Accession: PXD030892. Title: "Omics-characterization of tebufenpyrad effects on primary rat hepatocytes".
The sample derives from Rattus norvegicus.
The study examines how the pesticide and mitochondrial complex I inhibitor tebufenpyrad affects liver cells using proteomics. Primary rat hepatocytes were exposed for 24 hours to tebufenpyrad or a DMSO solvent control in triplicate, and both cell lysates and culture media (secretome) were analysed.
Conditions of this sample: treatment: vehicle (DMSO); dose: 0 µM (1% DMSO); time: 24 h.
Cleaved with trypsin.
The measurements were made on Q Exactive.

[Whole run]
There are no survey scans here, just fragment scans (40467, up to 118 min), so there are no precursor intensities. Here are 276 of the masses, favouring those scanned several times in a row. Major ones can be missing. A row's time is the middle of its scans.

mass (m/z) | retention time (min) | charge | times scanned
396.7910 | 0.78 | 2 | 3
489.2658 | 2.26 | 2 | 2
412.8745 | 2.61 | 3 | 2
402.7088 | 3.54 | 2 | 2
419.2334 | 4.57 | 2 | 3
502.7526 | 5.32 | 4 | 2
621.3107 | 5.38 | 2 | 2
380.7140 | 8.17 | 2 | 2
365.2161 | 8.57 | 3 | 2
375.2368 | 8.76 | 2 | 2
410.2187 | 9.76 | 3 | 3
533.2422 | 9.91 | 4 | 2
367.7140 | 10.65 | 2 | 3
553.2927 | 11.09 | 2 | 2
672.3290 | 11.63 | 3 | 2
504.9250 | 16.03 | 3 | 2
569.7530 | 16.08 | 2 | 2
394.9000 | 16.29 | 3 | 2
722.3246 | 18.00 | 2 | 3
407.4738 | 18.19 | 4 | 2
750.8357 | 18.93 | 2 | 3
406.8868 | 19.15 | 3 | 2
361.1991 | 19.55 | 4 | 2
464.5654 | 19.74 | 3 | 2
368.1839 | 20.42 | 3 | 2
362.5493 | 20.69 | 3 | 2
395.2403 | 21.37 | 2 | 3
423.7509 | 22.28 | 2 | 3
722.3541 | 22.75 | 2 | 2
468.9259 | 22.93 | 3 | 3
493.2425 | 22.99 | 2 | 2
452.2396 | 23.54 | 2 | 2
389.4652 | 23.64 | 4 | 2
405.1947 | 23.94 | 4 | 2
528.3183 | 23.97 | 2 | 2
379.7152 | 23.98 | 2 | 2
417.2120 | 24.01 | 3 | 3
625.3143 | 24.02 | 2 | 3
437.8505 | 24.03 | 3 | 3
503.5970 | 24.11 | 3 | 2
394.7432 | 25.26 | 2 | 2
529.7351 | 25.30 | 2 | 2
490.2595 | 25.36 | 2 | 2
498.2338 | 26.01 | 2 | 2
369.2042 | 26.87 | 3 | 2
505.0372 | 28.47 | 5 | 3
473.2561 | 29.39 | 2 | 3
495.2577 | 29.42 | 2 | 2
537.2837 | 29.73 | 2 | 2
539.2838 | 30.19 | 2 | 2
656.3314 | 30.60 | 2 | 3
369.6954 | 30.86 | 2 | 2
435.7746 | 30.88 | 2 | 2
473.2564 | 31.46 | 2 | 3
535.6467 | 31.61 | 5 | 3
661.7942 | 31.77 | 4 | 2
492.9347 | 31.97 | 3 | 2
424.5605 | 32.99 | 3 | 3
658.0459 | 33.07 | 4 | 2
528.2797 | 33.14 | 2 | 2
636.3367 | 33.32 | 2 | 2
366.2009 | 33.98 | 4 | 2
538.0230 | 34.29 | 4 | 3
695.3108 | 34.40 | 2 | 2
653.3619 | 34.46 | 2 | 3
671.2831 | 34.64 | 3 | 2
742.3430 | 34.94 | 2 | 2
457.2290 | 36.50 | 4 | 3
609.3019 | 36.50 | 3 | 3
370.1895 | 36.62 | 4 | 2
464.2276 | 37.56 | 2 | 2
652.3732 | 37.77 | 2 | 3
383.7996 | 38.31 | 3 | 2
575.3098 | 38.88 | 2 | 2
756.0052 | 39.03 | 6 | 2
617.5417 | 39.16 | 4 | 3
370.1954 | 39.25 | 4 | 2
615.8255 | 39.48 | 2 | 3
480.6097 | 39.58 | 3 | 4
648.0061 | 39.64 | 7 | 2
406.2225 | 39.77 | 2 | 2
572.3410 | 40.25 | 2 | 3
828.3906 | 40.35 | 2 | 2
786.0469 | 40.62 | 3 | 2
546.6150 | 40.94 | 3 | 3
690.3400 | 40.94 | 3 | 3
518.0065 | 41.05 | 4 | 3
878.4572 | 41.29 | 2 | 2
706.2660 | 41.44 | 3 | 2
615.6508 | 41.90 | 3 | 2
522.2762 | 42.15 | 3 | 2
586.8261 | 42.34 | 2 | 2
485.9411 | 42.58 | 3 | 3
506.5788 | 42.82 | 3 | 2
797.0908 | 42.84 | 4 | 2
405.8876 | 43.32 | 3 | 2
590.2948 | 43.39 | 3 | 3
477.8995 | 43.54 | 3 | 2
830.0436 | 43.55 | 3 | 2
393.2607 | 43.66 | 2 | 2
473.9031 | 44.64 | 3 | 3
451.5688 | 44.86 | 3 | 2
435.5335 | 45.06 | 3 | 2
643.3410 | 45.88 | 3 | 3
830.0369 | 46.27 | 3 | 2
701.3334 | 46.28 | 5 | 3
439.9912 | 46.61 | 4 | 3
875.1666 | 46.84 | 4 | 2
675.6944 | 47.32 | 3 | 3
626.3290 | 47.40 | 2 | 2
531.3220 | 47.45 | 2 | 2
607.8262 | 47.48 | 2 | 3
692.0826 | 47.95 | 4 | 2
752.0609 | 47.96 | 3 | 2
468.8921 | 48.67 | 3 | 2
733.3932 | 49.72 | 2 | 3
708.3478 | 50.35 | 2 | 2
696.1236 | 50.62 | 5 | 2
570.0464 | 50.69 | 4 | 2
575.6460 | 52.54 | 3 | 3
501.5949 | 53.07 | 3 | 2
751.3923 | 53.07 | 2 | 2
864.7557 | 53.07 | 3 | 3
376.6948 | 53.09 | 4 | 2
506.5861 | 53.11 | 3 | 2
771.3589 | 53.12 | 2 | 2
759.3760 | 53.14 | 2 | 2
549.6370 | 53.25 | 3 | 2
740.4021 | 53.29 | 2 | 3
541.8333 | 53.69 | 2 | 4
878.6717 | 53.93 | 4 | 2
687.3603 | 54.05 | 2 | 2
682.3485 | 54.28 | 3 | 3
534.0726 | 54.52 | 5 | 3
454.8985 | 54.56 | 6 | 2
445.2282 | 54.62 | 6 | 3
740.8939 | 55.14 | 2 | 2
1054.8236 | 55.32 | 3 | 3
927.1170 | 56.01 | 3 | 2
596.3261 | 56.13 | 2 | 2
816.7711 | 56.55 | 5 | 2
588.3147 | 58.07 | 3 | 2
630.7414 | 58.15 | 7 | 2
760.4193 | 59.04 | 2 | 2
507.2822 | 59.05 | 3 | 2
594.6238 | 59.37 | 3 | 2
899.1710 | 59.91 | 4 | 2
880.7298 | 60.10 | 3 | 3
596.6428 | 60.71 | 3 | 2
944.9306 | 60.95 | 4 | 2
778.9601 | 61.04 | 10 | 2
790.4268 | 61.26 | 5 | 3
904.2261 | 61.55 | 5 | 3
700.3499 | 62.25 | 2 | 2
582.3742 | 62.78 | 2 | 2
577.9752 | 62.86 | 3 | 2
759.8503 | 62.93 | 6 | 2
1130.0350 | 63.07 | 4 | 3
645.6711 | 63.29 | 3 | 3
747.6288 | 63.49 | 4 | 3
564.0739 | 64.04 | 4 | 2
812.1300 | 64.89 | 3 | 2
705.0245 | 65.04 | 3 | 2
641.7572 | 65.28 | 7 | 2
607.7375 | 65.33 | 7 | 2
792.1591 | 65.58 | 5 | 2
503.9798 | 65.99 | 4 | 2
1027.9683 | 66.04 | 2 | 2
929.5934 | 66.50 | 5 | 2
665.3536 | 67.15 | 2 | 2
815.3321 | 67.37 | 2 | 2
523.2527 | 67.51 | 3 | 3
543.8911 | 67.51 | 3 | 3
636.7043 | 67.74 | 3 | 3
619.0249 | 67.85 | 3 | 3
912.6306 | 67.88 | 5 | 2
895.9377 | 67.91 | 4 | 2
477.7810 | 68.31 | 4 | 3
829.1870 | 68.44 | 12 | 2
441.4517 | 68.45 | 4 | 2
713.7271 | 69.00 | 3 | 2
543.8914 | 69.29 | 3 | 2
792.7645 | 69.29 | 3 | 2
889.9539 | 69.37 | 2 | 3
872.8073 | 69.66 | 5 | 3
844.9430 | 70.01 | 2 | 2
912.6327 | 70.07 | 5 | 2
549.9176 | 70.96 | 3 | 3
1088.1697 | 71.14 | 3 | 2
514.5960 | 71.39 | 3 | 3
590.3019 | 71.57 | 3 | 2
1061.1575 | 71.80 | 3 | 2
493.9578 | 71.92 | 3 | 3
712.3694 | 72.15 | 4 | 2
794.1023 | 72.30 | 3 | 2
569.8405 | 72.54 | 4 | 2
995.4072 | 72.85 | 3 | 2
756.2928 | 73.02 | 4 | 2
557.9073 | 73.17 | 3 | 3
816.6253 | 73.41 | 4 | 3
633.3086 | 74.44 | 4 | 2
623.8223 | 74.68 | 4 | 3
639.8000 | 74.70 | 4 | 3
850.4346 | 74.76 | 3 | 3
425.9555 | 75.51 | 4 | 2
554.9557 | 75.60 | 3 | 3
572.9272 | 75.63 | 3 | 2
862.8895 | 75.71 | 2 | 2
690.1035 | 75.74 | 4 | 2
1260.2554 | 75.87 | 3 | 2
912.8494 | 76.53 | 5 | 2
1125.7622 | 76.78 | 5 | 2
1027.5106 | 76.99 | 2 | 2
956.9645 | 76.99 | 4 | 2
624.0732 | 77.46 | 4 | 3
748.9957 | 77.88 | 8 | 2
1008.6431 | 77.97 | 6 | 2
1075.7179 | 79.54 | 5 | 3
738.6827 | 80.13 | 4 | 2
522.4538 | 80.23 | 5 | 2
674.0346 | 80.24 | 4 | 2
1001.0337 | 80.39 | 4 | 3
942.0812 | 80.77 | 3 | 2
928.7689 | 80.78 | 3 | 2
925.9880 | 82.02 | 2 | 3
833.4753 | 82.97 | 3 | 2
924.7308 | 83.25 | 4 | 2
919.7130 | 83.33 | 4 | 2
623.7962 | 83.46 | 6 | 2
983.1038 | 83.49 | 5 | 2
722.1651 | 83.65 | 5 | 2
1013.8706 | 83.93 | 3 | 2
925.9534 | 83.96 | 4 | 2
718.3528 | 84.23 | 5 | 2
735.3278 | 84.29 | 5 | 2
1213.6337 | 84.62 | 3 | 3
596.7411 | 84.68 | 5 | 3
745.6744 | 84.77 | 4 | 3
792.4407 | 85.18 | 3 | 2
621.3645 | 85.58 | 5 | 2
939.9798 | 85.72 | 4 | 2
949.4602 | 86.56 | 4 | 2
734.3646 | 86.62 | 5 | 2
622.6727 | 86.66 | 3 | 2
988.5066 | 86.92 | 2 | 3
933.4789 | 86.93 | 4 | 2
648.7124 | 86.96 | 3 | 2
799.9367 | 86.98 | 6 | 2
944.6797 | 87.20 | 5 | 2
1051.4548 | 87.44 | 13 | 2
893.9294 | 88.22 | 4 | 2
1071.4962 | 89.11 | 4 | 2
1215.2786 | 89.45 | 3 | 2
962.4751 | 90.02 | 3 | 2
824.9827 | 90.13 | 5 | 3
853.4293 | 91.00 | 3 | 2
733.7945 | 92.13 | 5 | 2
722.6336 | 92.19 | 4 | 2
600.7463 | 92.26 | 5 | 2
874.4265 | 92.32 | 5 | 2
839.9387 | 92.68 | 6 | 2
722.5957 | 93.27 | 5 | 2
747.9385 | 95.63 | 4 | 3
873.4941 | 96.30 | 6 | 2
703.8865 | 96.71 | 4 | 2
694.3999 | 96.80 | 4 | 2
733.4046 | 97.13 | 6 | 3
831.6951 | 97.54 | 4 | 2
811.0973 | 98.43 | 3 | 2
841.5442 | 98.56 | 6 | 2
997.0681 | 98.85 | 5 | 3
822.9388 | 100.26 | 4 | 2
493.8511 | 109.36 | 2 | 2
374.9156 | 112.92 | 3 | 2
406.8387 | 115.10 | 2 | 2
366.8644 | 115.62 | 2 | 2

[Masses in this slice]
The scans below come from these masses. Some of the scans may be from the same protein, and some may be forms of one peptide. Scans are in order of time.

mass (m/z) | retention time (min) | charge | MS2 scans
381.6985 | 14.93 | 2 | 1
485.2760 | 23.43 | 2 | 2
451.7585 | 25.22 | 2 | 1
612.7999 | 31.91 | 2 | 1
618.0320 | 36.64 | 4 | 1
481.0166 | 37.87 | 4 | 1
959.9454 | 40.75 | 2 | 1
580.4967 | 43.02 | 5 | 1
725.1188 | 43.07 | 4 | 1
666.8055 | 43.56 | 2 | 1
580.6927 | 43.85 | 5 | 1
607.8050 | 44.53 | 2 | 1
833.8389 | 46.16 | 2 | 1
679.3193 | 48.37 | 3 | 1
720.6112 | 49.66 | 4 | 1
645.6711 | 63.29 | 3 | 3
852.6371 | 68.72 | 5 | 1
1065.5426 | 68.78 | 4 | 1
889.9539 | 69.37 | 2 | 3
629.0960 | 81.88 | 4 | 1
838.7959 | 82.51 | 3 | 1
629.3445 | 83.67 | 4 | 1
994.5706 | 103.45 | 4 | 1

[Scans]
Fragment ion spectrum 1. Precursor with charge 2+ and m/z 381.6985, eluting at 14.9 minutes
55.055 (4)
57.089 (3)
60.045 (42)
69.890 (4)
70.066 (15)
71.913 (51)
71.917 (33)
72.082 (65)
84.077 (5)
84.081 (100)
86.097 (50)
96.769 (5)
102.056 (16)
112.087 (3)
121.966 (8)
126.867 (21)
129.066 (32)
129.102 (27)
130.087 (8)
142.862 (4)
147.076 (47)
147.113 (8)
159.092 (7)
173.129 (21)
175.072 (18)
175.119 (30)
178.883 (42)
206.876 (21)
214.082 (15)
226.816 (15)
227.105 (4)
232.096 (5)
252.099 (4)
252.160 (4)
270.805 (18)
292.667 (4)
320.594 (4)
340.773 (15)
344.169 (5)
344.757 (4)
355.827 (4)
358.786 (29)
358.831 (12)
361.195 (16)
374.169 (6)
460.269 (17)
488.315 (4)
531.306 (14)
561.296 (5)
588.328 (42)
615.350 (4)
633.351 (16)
Shortlist:
1) SSGAVWR (98%)
Protein: Zinc-alpha-2-glycoprotein (Azgp1, Q63678)
Assignments:
- a1, 60.045
- imm V, 72.082
- imm R-NH3, 112.087
- a2, 147.076
- imm W, 159.092
- b2, 175.072
- y1, 175.119
- b3-H2O, 214.082
- b3, 232.096
- y3, 460.269
- y4, 531.306
- y5, 588.328

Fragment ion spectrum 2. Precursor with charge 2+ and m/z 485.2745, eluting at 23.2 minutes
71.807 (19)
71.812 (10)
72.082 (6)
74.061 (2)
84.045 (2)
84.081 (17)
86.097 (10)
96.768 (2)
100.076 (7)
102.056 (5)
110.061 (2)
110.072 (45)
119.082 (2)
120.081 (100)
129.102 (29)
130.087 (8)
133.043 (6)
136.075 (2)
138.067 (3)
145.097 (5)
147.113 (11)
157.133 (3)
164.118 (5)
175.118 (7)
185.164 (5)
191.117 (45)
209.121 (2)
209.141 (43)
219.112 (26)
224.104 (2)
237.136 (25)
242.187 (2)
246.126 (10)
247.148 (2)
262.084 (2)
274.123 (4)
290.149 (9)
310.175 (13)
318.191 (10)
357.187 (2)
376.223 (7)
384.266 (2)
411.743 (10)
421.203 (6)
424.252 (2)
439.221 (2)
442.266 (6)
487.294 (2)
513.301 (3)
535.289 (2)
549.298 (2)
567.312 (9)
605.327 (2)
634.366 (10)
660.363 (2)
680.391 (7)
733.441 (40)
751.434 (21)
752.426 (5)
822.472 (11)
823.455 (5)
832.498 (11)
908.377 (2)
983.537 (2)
Shortlist:
1) FAALKEYK (99%)
Protein: Beta-2-glycoprotein 1 (Apoh, A6HK92)
Assignments:
- imm E-H2O, 84.045
- imm K-NH3, 84.081
- imm L/I, 86.097
- imm E, 102.056
- imm F, 120.081
- y1-H2O, 129.102
- y1-NH3, 130.087
- imm Y, 136.075
- y1, 147.113
- a2, 191.117
- b2, 219.112
- int LK, 242.187
- b3, 290.149
- y2, 310.175
- y6++, 376.223
- y7++, 411.743
- y3-H2O, 421.203
- y3, 439.221
- int ALKE, 442.266
- y4-H2O, 549.298
- y4, 567.312
- b6, 660.363
- y5, 680.391
- y6, 751.434
- y7, 822.472

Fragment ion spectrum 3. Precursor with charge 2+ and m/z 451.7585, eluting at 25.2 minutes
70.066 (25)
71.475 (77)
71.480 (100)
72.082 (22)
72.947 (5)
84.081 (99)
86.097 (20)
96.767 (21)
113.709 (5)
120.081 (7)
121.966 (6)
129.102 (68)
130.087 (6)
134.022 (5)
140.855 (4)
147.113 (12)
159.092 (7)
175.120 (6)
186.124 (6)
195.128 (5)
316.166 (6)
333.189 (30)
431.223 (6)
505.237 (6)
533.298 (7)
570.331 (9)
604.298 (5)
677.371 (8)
Shortlist:
1) KGIVGDWK (99%)
Protein: Sulfotransferase 1C2A (Sult1c2a, Q9WUW9)
Assignments:
- imm V, 72.082
- imm K-NH3, 84.081
- imm L/I, 86.097
- y1-H2O, 129.102
- y1-NH3, 130.087
- y1, 147.113
- imm W, 159.092
- b2, 186.124
- y2-NH3, 316.166
- y2, 333.189
- y4, 505.237
- b6, 570.331
- y5, 604.298

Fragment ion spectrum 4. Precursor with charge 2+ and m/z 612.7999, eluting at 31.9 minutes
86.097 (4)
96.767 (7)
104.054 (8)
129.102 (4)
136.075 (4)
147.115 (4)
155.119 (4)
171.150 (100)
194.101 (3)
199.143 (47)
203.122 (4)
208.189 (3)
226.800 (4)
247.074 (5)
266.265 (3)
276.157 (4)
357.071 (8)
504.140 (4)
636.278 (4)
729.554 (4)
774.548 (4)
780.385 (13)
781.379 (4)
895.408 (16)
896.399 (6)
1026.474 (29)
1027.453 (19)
Shortlist:
1) VVMDYNNLEK (99%)
Protein: Purine nucleoside phosphorylase (Pnp, P85973)
Assignments:
- imm L/I, 86.097
- imm M, 104.054
- y1-H2O, 129.102
- imm Y, 136.075
- y1, 147.115
- a2, 171.150
- b2, 199.143
- int MD, 247.074
- y2, 276.157
- y6, 780.385
- y7, 895.408
- y8, 1026.474

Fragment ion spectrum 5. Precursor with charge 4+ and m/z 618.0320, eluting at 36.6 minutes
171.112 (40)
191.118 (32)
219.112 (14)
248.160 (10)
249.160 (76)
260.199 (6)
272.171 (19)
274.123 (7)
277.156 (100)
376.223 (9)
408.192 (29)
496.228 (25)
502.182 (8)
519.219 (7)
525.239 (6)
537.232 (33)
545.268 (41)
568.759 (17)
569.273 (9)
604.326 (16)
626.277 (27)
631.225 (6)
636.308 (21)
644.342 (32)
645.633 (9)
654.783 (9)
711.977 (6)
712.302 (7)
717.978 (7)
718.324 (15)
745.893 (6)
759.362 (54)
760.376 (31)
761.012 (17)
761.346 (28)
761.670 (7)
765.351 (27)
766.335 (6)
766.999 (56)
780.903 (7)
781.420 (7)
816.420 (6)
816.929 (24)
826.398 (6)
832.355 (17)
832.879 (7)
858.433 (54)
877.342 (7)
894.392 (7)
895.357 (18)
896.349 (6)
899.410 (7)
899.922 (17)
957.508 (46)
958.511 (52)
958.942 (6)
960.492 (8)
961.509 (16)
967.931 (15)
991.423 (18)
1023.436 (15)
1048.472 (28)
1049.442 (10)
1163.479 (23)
Shortlist:
1) AVFGC(cam)HETYKLDGPEEVEC(cam)TK (99%)
Protein: Beta-2-glycoprotein 1 (Apoh, A6HK92)
Assignments:
- b2, 171.112
- y2, 248.160
- y3, 408.192
- y8++, 496.228
- y4-H2O, 519.219
- y4, 537.232
- y5, 636.308
- y16+++, 645.633
- y18+++, 717.978
- y6, 765.351
- y19+++, 766.999
- y7, 894.392
- y15++, 899.410
- y16-H2O++, 958.942
- y16++, 967.931
- y8, 991.423
- y9, 1048.472
- y10, 1163.479

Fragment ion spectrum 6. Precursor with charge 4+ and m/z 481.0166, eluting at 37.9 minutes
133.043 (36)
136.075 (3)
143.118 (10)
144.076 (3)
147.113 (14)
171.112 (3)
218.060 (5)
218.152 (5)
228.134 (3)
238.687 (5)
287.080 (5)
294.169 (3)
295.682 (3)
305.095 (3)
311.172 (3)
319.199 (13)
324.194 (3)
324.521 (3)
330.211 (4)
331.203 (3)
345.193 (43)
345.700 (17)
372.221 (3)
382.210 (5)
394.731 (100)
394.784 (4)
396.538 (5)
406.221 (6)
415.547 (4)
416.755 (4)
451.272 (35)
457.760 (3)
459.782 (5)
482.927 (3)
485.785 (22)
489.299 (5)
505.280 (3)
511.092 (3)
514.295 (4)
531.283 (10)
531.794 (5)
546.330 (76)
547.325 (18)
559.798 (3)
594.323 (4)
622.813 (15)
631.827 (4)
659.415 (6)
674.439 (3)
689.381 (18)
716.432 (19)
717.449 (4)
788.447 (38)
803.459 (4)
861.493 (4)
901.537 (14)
Shortlist:
1) HRPQVAVIC(cam)GSGLGGLTAK (99%)
Protein: Purine nucleoside phosphorylase (Pnp, P85973)
Assignments:
- imm C(cam), 133.043
- int VA-CO, 143.118
- y1, 147.113
- int VA, 171.112
- int C(cam)G, 218.060
- y2, 218.152
- int QV, 228.134
- b2, 294.169
- y3, 319.199
- y7++, 330.211
- b6++, 345.193
- b7++, 394.731
- b8++, 451.272
- y5, 489.299
- b9++, 531.283
- y6, 546.330
- b10++, 559.798
- b12-H2O++, 622.813
- b12++, 631.827
- y7, 659.415
- b6, 689.381
- y8, 716.432
- b7, 788.447
- y9, 803.459
- b8, 901.537

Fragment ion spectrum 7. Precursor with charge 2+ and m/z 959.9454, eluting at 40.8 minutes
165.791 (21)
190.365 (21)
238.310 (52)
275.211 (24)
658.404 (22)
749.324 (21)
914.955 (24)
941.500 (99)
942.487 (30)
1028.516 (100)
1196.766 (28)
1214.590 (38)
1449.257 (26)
Shortlist:
1) C(cam)TEEGKWSPELPVC(cam)AR (60%)
Protein: Beta-2-glycoprotein 1 (Apoh, A6HK92), if the peptide is right
Assignments:
- y8, 941.500
- y9, 1028.516
- y10, 1214.590

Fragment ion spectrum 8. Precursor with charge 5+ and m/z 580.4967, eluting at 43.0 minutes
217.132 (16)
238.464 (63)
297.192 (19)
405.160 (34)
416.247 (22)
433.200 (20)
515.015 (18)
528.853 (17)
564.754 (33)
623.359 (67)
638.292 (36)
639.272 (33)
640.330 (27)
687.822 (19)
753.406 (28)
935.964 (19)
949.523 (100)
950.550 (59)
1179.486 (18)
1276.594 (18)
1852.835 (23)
Shortlist:
1) C(cam)PFPSRPDNGFVNYPAKPVLSYKDK isolated at M+2 (90%)
Protein: Beta-2-glycoprotein 1 (Apoh, A6HK92)
Assignments:
- int PAK, 297.192
- b3, 405.160
- b10++, 564.754
- y11++, 623.359
- b11++, 638.292
- y5, 640.330
- b12++, 687.822
- y6, 753.406
- y8, 949.523

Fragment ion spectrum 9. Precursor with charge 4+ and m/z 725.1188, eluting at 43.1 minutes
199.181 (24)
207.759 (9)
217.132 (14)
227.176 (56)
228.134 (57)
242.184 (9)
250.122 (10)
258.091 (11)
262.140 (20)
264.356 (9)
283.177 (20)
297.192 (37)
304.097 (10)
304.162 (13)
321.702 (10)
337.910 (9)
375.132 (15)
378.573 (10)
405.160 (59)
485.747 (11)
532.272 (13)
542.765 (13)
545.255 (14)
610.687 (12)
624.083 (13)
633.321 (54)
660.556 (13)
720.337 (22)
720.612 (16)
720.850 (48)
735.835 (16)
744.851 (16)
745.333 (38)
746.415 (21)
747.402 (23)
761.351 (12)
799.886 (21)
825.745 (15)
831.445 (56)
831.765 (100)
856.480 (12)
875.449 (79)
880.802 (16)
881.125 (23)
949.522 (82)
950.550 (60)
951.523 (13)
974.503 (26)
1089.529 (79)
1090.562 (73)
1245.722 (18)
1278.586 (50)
Shortlist:
1) C(cam)PFPSRPDNGFVNYPAKPVLSYKDK isolated at M+1 (85%)
Protein: Beta-2-glycoprotein 1 (Apoh, A6HK92)
Assignments:
- b2, 258.091
- y2, 262.140
- int PAK, 297.192
- b3, 405.160
- precursor-NH3++++, 720.612
- b13-H2O++, 735.835
- b13++, 744.851
- b6, 745.333
- y22+++, 831.445
- y8, 949.522
- y11, 1245.722

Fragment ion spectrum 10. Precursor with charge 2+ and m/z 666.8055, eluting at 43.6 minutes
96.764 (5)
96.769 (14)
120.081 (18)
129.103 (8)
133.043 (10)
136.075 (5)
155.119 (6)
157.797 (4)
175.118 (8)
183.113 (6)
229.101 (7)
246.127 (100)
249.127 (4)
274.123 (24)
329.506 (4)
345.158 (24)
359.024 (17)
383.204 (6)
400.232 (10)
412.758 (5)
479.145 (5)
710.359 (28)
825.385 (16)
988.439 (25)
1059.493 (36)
Shortlist:
1) C(cam)LAYDFYPQR (99%)
Protein: Zinc-alpha-2-glycoprotein (Azgp1, Q63678)
Assignments:
- imm F, 120.081
- a1, 133.043
- imm Y, 136.075
- y1, 175.118
- a2, 246.127
- b2, 274.123
- b3, 345.158
- y3-NH3, 383.204
- y3, 400.232
- y5, 710.359
- y6, 825.385
- y7, 988.439
- y8, 1059.493

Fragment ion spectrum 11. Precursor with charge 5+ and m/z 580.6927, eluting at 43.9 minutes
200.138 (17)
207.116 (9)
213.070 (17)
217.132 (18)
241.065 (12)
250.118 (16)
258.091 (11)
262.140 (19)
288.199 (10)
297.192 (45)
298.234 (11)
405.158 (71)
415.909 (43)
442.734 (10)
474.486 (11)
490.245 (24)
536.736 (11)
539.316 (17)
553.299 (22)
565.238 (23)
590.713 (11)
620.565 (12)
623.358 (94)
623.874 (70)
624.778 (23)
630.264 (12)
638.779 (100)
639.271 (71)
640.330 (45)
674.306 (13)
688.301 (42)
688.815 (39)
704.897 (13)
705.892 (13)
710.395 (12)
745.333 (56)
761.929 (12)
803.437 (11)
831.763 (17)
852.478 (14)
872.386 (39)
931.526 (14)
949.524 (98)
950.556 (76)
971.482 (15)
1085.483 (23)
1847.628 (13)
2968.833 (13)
Shortlist:
1) C(cam)PFPSRPDN(deam)GFVNYPAKPVLSYKDK isolated at M+2 (90%)
Protein: Beta-2-glycoprotein 1 (Apoh, A6HK92)
Assignments:
- int AK, 200.138
- b2, 258.091
- y2, 262.140
- int PAK, 297.192
- b3, 405.158
- y11+++, 415.909
- b9++, 536.736
- y9++, 539.316
- y4, 553.299
- b10++, 565.238
- y11++, 623.358
- b11-NH3++, 630.264
- b11++, 638.779
- y5, 640.330
- b12++, 688.301
- y12++, 704.897
- b6, 745.333
- y13++, 761.929
- y22+++, 831.763
- y7, 852.478
- y8-H2O, 931.526
- y8, 949.524

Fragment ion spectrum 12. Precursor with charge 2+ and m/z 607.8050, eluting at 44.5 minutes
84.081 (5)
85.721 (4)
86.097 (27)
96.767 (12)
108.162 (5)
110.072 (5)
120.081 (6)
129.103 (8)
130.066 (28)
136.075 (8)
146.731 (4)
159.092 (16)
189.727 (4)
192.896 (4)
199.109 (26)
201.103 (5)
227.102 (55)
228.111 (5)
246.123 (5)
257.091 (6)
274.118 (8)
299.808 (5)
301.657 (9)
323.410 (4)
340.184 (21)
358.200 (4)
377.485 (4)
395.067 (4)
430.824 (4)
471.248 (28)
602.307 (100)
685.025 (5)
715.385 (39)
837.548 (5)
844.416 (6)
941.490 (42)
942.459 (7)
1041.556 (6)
Shortlist:
1) WSPELPVC(cam)AR (90%)
Protein: Beta-2-glycoprotein 1 (Apoh, A6HK92)
Assignments:
- imm L/I, 86.097
- imm W, 159.092
- int PE-CO, 199.109
- int PE, 227.102
- a2, 246.123
- b2, 274.118
- y5++, 301.657
- int PEL, 340.184
- y6++, 358.200
- y8++, 471.248
- y5, 602.307
- y6, 715.385
- y8, 941.490

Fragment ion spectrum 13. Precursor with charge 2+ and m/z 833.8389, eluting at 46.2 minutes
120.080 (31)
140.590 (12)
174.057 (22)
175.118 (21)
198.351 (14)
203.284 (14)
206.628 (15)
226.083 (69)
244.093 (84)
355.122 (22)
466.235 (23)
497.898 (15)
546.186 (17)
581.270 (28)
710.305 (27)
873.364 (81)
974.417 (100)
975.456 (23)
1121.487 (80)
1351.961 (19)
Shortlist:
1) (ac)-MENEFTYEDYQR (99%)
Protein: Purine nucleoside phosphorylase (Pnp, P85973)
Assignments:
- imm F, 120.080
- b1, 174.057
- y1, 175.118
- int EN-H2O, 226.083
- int EN, 244.093
- y3, 466.235
- b4, 546.186
- y4, 581.270
- y5, 710.305
- y6, 873.364
- y7, 974.417
- y8, 1121.487

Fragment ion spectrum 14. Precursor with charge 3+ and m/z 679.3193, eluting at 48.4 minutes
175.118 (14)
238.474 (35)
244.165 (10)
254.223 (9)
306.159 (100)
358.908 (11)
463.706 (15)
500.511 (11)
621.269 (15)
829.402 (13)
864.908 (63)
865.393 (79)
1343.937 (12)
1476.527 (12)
Shortlist:
1) FGVRFPAMSDAYDRDMR isolated at M+2 (60%)
Protein: Purine nucleoside phosphorylase (Pnp, P85973), if the peptide is right
Assignments:
- y1, 175.118
- y2, 306.159
- y7++, 463.706
- b15++, 864.908

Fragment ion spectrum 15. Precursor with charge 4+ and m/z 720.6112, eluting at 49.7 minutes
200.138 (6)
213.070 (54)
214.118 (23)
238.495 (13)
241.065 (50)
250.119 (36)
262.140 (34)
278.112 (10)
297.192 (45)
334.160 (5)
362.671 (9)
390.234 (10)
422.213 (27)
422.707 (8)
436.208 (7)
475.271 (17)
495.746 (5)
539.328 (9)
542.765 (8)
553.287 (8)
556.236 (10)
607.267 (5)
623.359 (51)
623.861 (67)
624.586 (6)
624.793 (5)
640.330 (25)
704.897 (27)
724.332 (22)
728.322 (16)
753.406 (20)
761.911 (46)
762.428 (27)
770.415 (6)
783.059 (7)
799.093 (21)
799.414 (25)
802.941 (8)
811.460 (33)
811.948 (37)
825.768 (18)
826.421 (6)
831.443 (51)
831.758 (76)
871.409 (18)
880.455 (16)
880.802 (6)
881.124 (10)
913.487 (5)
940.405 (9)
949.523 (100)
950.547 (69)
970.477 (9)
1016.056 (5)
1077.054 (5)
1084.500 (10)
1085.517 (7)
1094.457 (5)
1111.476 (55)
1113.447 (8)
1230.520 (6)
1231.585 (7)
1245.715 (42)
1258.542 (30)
Shortlist:
1) C(pyrocam)PFPSRPDNGFVNYPAKPVLSYKDK (75%)
Protein: Beta-2-glycoprotein 1 (Apoh, A6HK92), if the peptide is right
Assignments:
- int AK, 200.138
- a2, 213.070
- y5+++, 214.118
- b2, 241.065
- int NY-CO, 250.119
- y2, 262.140
- int NY, 278.112
- int PAK, 297.192
- y3, 390.234
- y8++, 475.271
- y9++, 539.328
- b10++, 556.236
- y11++, 623.359
- y11++ M+1, 623.861
- y5, 640.330
- y12++, 704.897
- b6, 728.322
- y6, 753.406
- y13++, 761.911
- y21+++, 799.093
- y14-NH3++, 802.941
- y14++, 811.460
- y22+++, 831.443
- y23+++, 880.455
- y16++, 913.487
- b8, 940.405
- y8, 949.523
- b10-NH3, 1094.457
- b10, 1111.476
- y11, 1245.715
- b11, 1258.542

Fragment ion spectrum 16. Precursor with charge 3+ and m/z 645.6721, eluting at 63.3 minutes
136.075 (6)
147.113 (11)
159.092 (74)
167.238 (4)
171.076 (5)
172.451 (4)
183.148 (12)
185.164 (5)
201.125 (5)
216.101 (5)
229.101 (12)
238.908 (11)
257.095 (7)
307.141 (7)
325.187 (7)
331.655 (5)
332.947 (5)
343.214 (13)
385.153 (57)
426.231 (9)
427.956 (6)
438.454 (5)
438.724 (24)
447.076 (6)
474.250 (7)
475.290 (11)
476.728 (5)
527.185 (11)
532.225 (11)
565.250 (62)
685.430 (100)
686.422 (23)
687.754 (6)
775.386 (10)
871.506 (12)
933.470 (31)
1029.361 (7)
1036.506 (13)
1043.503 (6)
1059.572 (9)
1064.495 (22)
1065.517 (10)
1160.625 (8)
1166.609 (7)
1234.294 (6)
Shortlist:
1) RFTC(cam)PLTGMWPINTLK (99%)
Protein: Beta-2-glycoprotein 1 (Apoh, A6HK92)
Assignments:
- y1, 147.113
- imm W, 159.092
- int PIN, 325.187
- b5++, 331.655
- y6++, 343.214
- b7++, 438.724
- y4, 475.290
- b4, 565.250
- y6, 685.430
- b6, 775.386
- y7, 871.506
- b8, 933.470
- a9, 1036.506
- y9, 1059.572
- b9, 1064.495
- y10, 1160.625

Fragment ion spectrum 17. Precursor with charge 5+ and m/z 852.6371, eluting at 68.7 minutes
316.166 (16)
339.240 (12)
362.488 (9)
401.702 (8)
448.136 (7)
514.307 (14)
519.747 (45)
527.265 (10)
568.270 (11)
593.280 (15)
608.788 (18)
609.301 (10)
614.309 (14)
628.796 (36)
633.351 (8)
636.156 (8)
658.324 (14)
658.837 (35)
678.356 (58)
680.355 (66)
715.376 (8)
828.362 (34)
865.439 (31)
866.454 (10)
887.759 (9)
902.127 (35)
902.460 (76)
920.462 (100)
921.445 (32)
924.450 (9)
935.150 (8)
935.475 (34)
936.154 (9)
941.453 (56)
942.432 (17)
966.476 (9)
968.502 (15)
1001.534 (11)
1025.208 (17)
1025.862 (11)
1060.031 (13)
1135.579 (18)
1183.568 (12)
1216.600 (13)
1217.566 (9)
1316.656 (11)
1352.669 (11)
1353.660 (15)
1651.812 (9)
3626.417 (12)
Shortlist:
1) TC(cam)PKPDELPFAVVVPLKTFYDPGEQIVYSC(cam)KPGYVSR isolated at M+2 (90%)
Protein: Beta-2-glycoprotein 1 (Apoh, A6HK92)
Assignments:
- int PFA, 316.166
- int PLK, 339.240
- int PFAVV, 514.307
- b9++, 519.747
- y9++, 527.265
- b10++, 593.280
- y10++, 608.788
- b11++, 628.796
- y11++, 658.324
- y6, 678.356
- b7, 828.362
- y23+++, 902.127
- y23+++ M+1, 902.460
- y16++, 920.462
- y24+++, 935.150
- b8, 941.453
- y8, 966.476
- y20++, 1183.568
- y10, 1216.600
- y23++, 1352.669

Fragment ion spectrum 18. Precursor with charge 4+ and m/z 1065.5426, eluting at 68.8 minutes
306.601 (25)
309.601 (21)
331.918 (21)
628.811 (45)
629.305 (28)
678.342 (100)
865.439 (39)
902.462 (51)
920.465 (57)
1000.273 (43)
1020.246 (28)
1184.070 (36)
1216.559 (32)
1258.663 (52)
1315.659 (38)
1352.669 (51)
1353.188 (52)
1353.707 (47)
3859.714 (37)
Shortlist:
1) TC(cam)PKPDELPFAVVVPLKTFYDPGEQIVYSC(cam)KPGYVSR isolated at M+2 (60%)
Protein: Beta-2-glycoprotein 1 (Apoh, A6HK92), if the peptide is right
Assignments:
- b11++, 628.811
- b12++, 678.342
- y16++, 920.465
- y11, 1315.659
- y23++, 1352.669

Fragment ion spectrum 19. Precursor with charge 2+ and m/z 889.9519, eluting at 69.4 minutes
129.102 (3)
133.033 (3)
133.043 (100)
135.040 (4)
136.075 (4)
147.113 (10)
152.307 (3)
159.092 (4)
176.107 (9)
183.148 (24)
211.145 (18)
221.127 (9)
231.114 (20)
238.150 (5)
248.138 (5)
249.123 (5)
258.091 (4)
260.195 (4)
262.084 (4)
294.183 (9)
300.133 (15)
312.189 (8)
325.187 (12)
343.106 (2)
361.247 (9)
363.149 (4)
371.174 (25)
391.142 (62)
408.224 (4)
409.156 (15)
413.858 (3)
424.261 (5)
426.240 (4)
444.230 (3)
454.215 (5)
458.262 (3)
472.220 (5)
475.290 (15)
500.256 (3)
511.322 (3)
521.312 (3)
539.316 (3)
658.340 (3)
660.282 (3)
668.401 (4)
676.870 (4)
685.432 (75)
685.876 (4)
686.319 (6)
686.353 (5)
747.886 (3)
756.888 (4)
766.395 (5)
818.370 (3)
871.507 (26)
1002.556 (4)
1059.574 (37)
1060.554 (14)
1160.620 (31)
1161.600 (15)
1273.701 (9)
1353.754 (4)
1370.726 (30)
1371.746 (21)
Relative to scan 16, this peptide measures about 156.11 Da lighter. Shared peaks include scan 16's y1, y4, y6, y7, y9 and y10. Moved by the same mass: that scan's b4 to 409.156 (b3 here).
Shortlist:
1) FTC(cam)PLTGMWPINTLK (99%)
Protein: Beta-2-glycoprotein 1 (Apoh, A6HK92)
Assignments:
- y1-H2O, 129.102
- imm C(cam), 133.043
- y1, 147.113
- imm W, 159.092
- int PL-CO, 183.148
- int PL, 211.145
- a2, 221.127
- b2-H2O, 231.114
- b2, 249.123
- int C(cam)P, 258.091
- y2, 260.195
- int PIN, 325.187
- y3, 361.247
- int C(cam)PL, 371.174
- b3-H2O, 391.142
- b3, 409.156
- int PINT, 426.240
- y4-NH3, 458.262
- y4, 475.290
- int PLTGM, 500.256
- y6-NH3, 668.401
- y12-H2O++, 676.870
- y6, 685.432
- y12++, 685.876
- y13-H2O++, 756.888
- y7, 871.507
- y8, 1002.556
- y9, 1059.574
- y10, 1160.620
- y11, 1273.701
- y12, 1370.726

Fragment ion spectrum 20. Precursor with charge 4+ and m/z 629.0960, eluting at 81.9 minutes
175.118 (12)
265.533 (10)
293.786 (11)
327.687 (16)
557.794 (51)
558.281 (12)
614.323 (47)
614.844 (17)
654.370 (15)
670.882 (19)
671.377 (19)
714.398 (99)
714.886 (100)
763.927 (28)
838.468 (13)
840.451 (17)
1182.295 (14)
Shortlist:
1) AAAQKLEQFVSILMESIPPRER (90%)
Protein: Purine nucleoside phosphorylase (Pnp, P85973)
Assignments:
- y1, 175.118
- y5++, 327.687
- y9++, 557.794
- y10++, 614.323
- y5, 654.370
- y11++, 670.882
- y12++, 714.398
- y13++, 763.927
- b8, 840.451

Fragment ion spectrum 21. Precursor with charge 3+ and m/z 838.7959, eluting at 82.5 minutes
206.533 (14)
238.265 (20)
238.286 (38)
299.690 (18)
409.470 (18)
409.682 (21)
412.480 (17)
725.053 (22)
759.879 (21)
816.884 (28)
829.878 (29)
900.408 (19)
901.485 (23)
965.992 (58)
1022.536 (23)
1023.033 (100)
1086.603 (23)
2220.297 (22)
Shortlist:
1) AAAQKLEQFVSILMESIPPRER isolated at M+1 (60%)
Protein: Purine nucleoside phosphorylase (Pnp, P85973), if the peptide is right
Assignments:
- y15++, 901.485
- y16++, 965.992
- y17++, 1022.536
- y17++ M+1, 1023.033
- b10, 1086.603

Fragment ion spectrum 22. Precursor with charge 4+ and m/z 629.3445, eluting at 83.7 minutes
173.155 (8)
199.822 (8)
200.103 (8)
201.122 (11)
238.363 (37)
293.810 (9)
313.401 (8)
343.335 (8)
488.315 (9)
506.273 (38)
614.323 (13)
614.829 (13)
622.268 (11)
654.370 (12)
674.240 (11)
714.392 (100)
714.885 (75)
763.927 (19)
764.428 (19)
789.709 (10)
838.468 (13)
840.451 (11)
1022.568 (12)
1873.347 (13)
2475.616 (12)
Shortlist:
1) AAAQKLEQFVSILMESIPPRER isolated at M+1 (90%)
Protein: Purine nucleoside phosphorylase (Pnp, P85973)
Assignments:
- y10++, 614.323
- y10++ M+1, 614.829
- y5, 654.370
- y12++, 714.392
- y13++, 763.927
- y13++ M+1, 764.428
- b8, 840.451
- y17++, 1022.568

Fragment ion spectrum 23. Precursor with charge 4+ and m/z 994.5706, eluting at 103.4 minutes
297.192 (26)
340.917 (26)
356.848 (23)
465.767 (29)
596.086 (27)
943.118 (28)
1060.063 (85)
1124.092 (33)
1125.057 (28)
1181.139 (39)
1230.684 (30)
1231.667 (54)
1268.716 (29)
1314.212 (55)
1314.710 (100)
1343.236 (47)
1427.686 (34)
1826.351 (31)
Shortlist:
1) MVPVLLSLPLLLGPAVLQETGSYSLIFLYTGLSRPSK isolated at M+2 (60%)
Protein: Zinc-alpha-2-glycoprotein (Azgp1, Q63678), if the peptide is right
Assignments:
- y19++, 1060.063
- y20++, 1124.092
- y11, 1268.716
- y24++, 1314.212
- y24++ M+1, 1314.710

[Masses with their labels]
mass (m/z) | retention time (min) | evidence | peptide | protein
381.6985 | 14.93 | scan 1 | SSGAVWR | Azgp1
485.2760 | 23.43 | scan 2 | FAALKEYK | Apoh
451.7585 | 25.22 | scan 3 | KGIVGDWK | Sult1c2a
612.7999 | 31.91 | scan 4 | VVMDYNNLEK | Pnp
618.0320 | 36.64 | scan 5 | AVFGC(cam)HETYKLDGPEEVEC(cam)TK | Apoh
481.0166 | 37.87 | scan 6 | HRPQVAVIC(cam)GSGLGGLTAK | Pnp
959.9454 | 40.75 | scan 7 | C(cam)TEEGKWSPELPVC(cam)AR (uncertain) | Apoh, if the peptide is right
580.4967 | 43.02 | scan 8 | C(cam)PFPSRPDNGFVNYPAKPVLSYKDK isolated at M+2 | Apoh
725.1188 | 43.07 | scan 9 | C(cam)PFPSRPDNGFVNYPAKPVLSYKDK isolated at M+1 | Apoh
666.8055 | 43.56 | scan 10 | C(cam)LAYDFYPQR | Azgp1
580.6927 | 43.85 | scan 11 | C(cam)PFPSRPDN(deam)GFVNYPAKPVLSYKDK isolated at M+2 | Apoh
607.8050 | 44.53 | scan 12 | WSPELPVC(cam)AR | Apoh
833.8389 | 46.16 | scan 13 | (ac)-MENEFTYEDYQR | Pnp
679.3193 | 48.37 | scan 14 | FGVRFPAMSDAYDRDMR isolated at M+2 (uncertain) | Pnp, if the peptide is right
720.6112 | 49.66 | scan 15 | C(pyrocam)PFPSRPDNGFVNYPAKPVLSYKDK (uncertain) | Apoh, if the peptide is right
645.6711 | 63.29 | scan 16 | RFTC(cam)PLTGMWPINTLK | Apoh
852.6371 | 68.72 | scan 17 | TC(cam)PKPDELPFAVVVPLKTFYDPGEQIVYSC(cam)KPGYVSR isolated at M+2 | Apoh
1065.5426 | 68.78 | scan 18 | TC(cam)PKPDELPFAVVVPLKTFYDPGEQIVYSC(cam)KPGYVSR isolated at M+2 (uncertain) | Apoh, if the peptide is right
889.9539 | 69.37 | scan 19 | FTC(cam)PLTGMWPINTLK | Apoh
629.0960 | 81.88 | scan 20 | AAAQKLEQFVSILMESIPPRER | Pnp
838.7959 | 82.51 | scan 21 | AAAQKLEQFVSILMESIPPRER isolated at M+1 (uncertain) | Pnp, if the peptide is right
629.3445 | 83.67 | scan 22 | AAAQKLEQFVSILMESIPPRER isolated at M+1 | Pnp
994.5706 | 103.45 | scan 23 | MVPVLLSLPLLLGPAVLQETGSYSLIFLYTGLSRPSK isolated at M+2 (uncertain) | Azgp1, if the peptide is right

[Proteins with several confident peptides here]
- Scans 1 and 10: 2 peptides of Zinc-alpha-2-glycoprotein (Azgp1, Q63678). These scans cover residues 125-131 and 220-229 of its 296 residues. Scan 23 may belong here too.
- Scans 2, 5, 8, 9, 11, 12, 16, 17 and 19: 7 peptides of Beta-2-glycoprotein 1 (Apoh, A6HK92). These scans cover residues 22-58, 63-78, 130-139, 150-157 and 205-250 of its 345 residues. Scans 7, 15 and 18 may belong here too.
- Scans 4, 6, 13, 20 and 22: 4 peptides of Purine nucleoside phosphorylase (Pnp, P85973). These scans cover residues 1-12, 23-41, 245-254 and 266-287 of its 289 residues. Scans 14 and 21 may belong here too.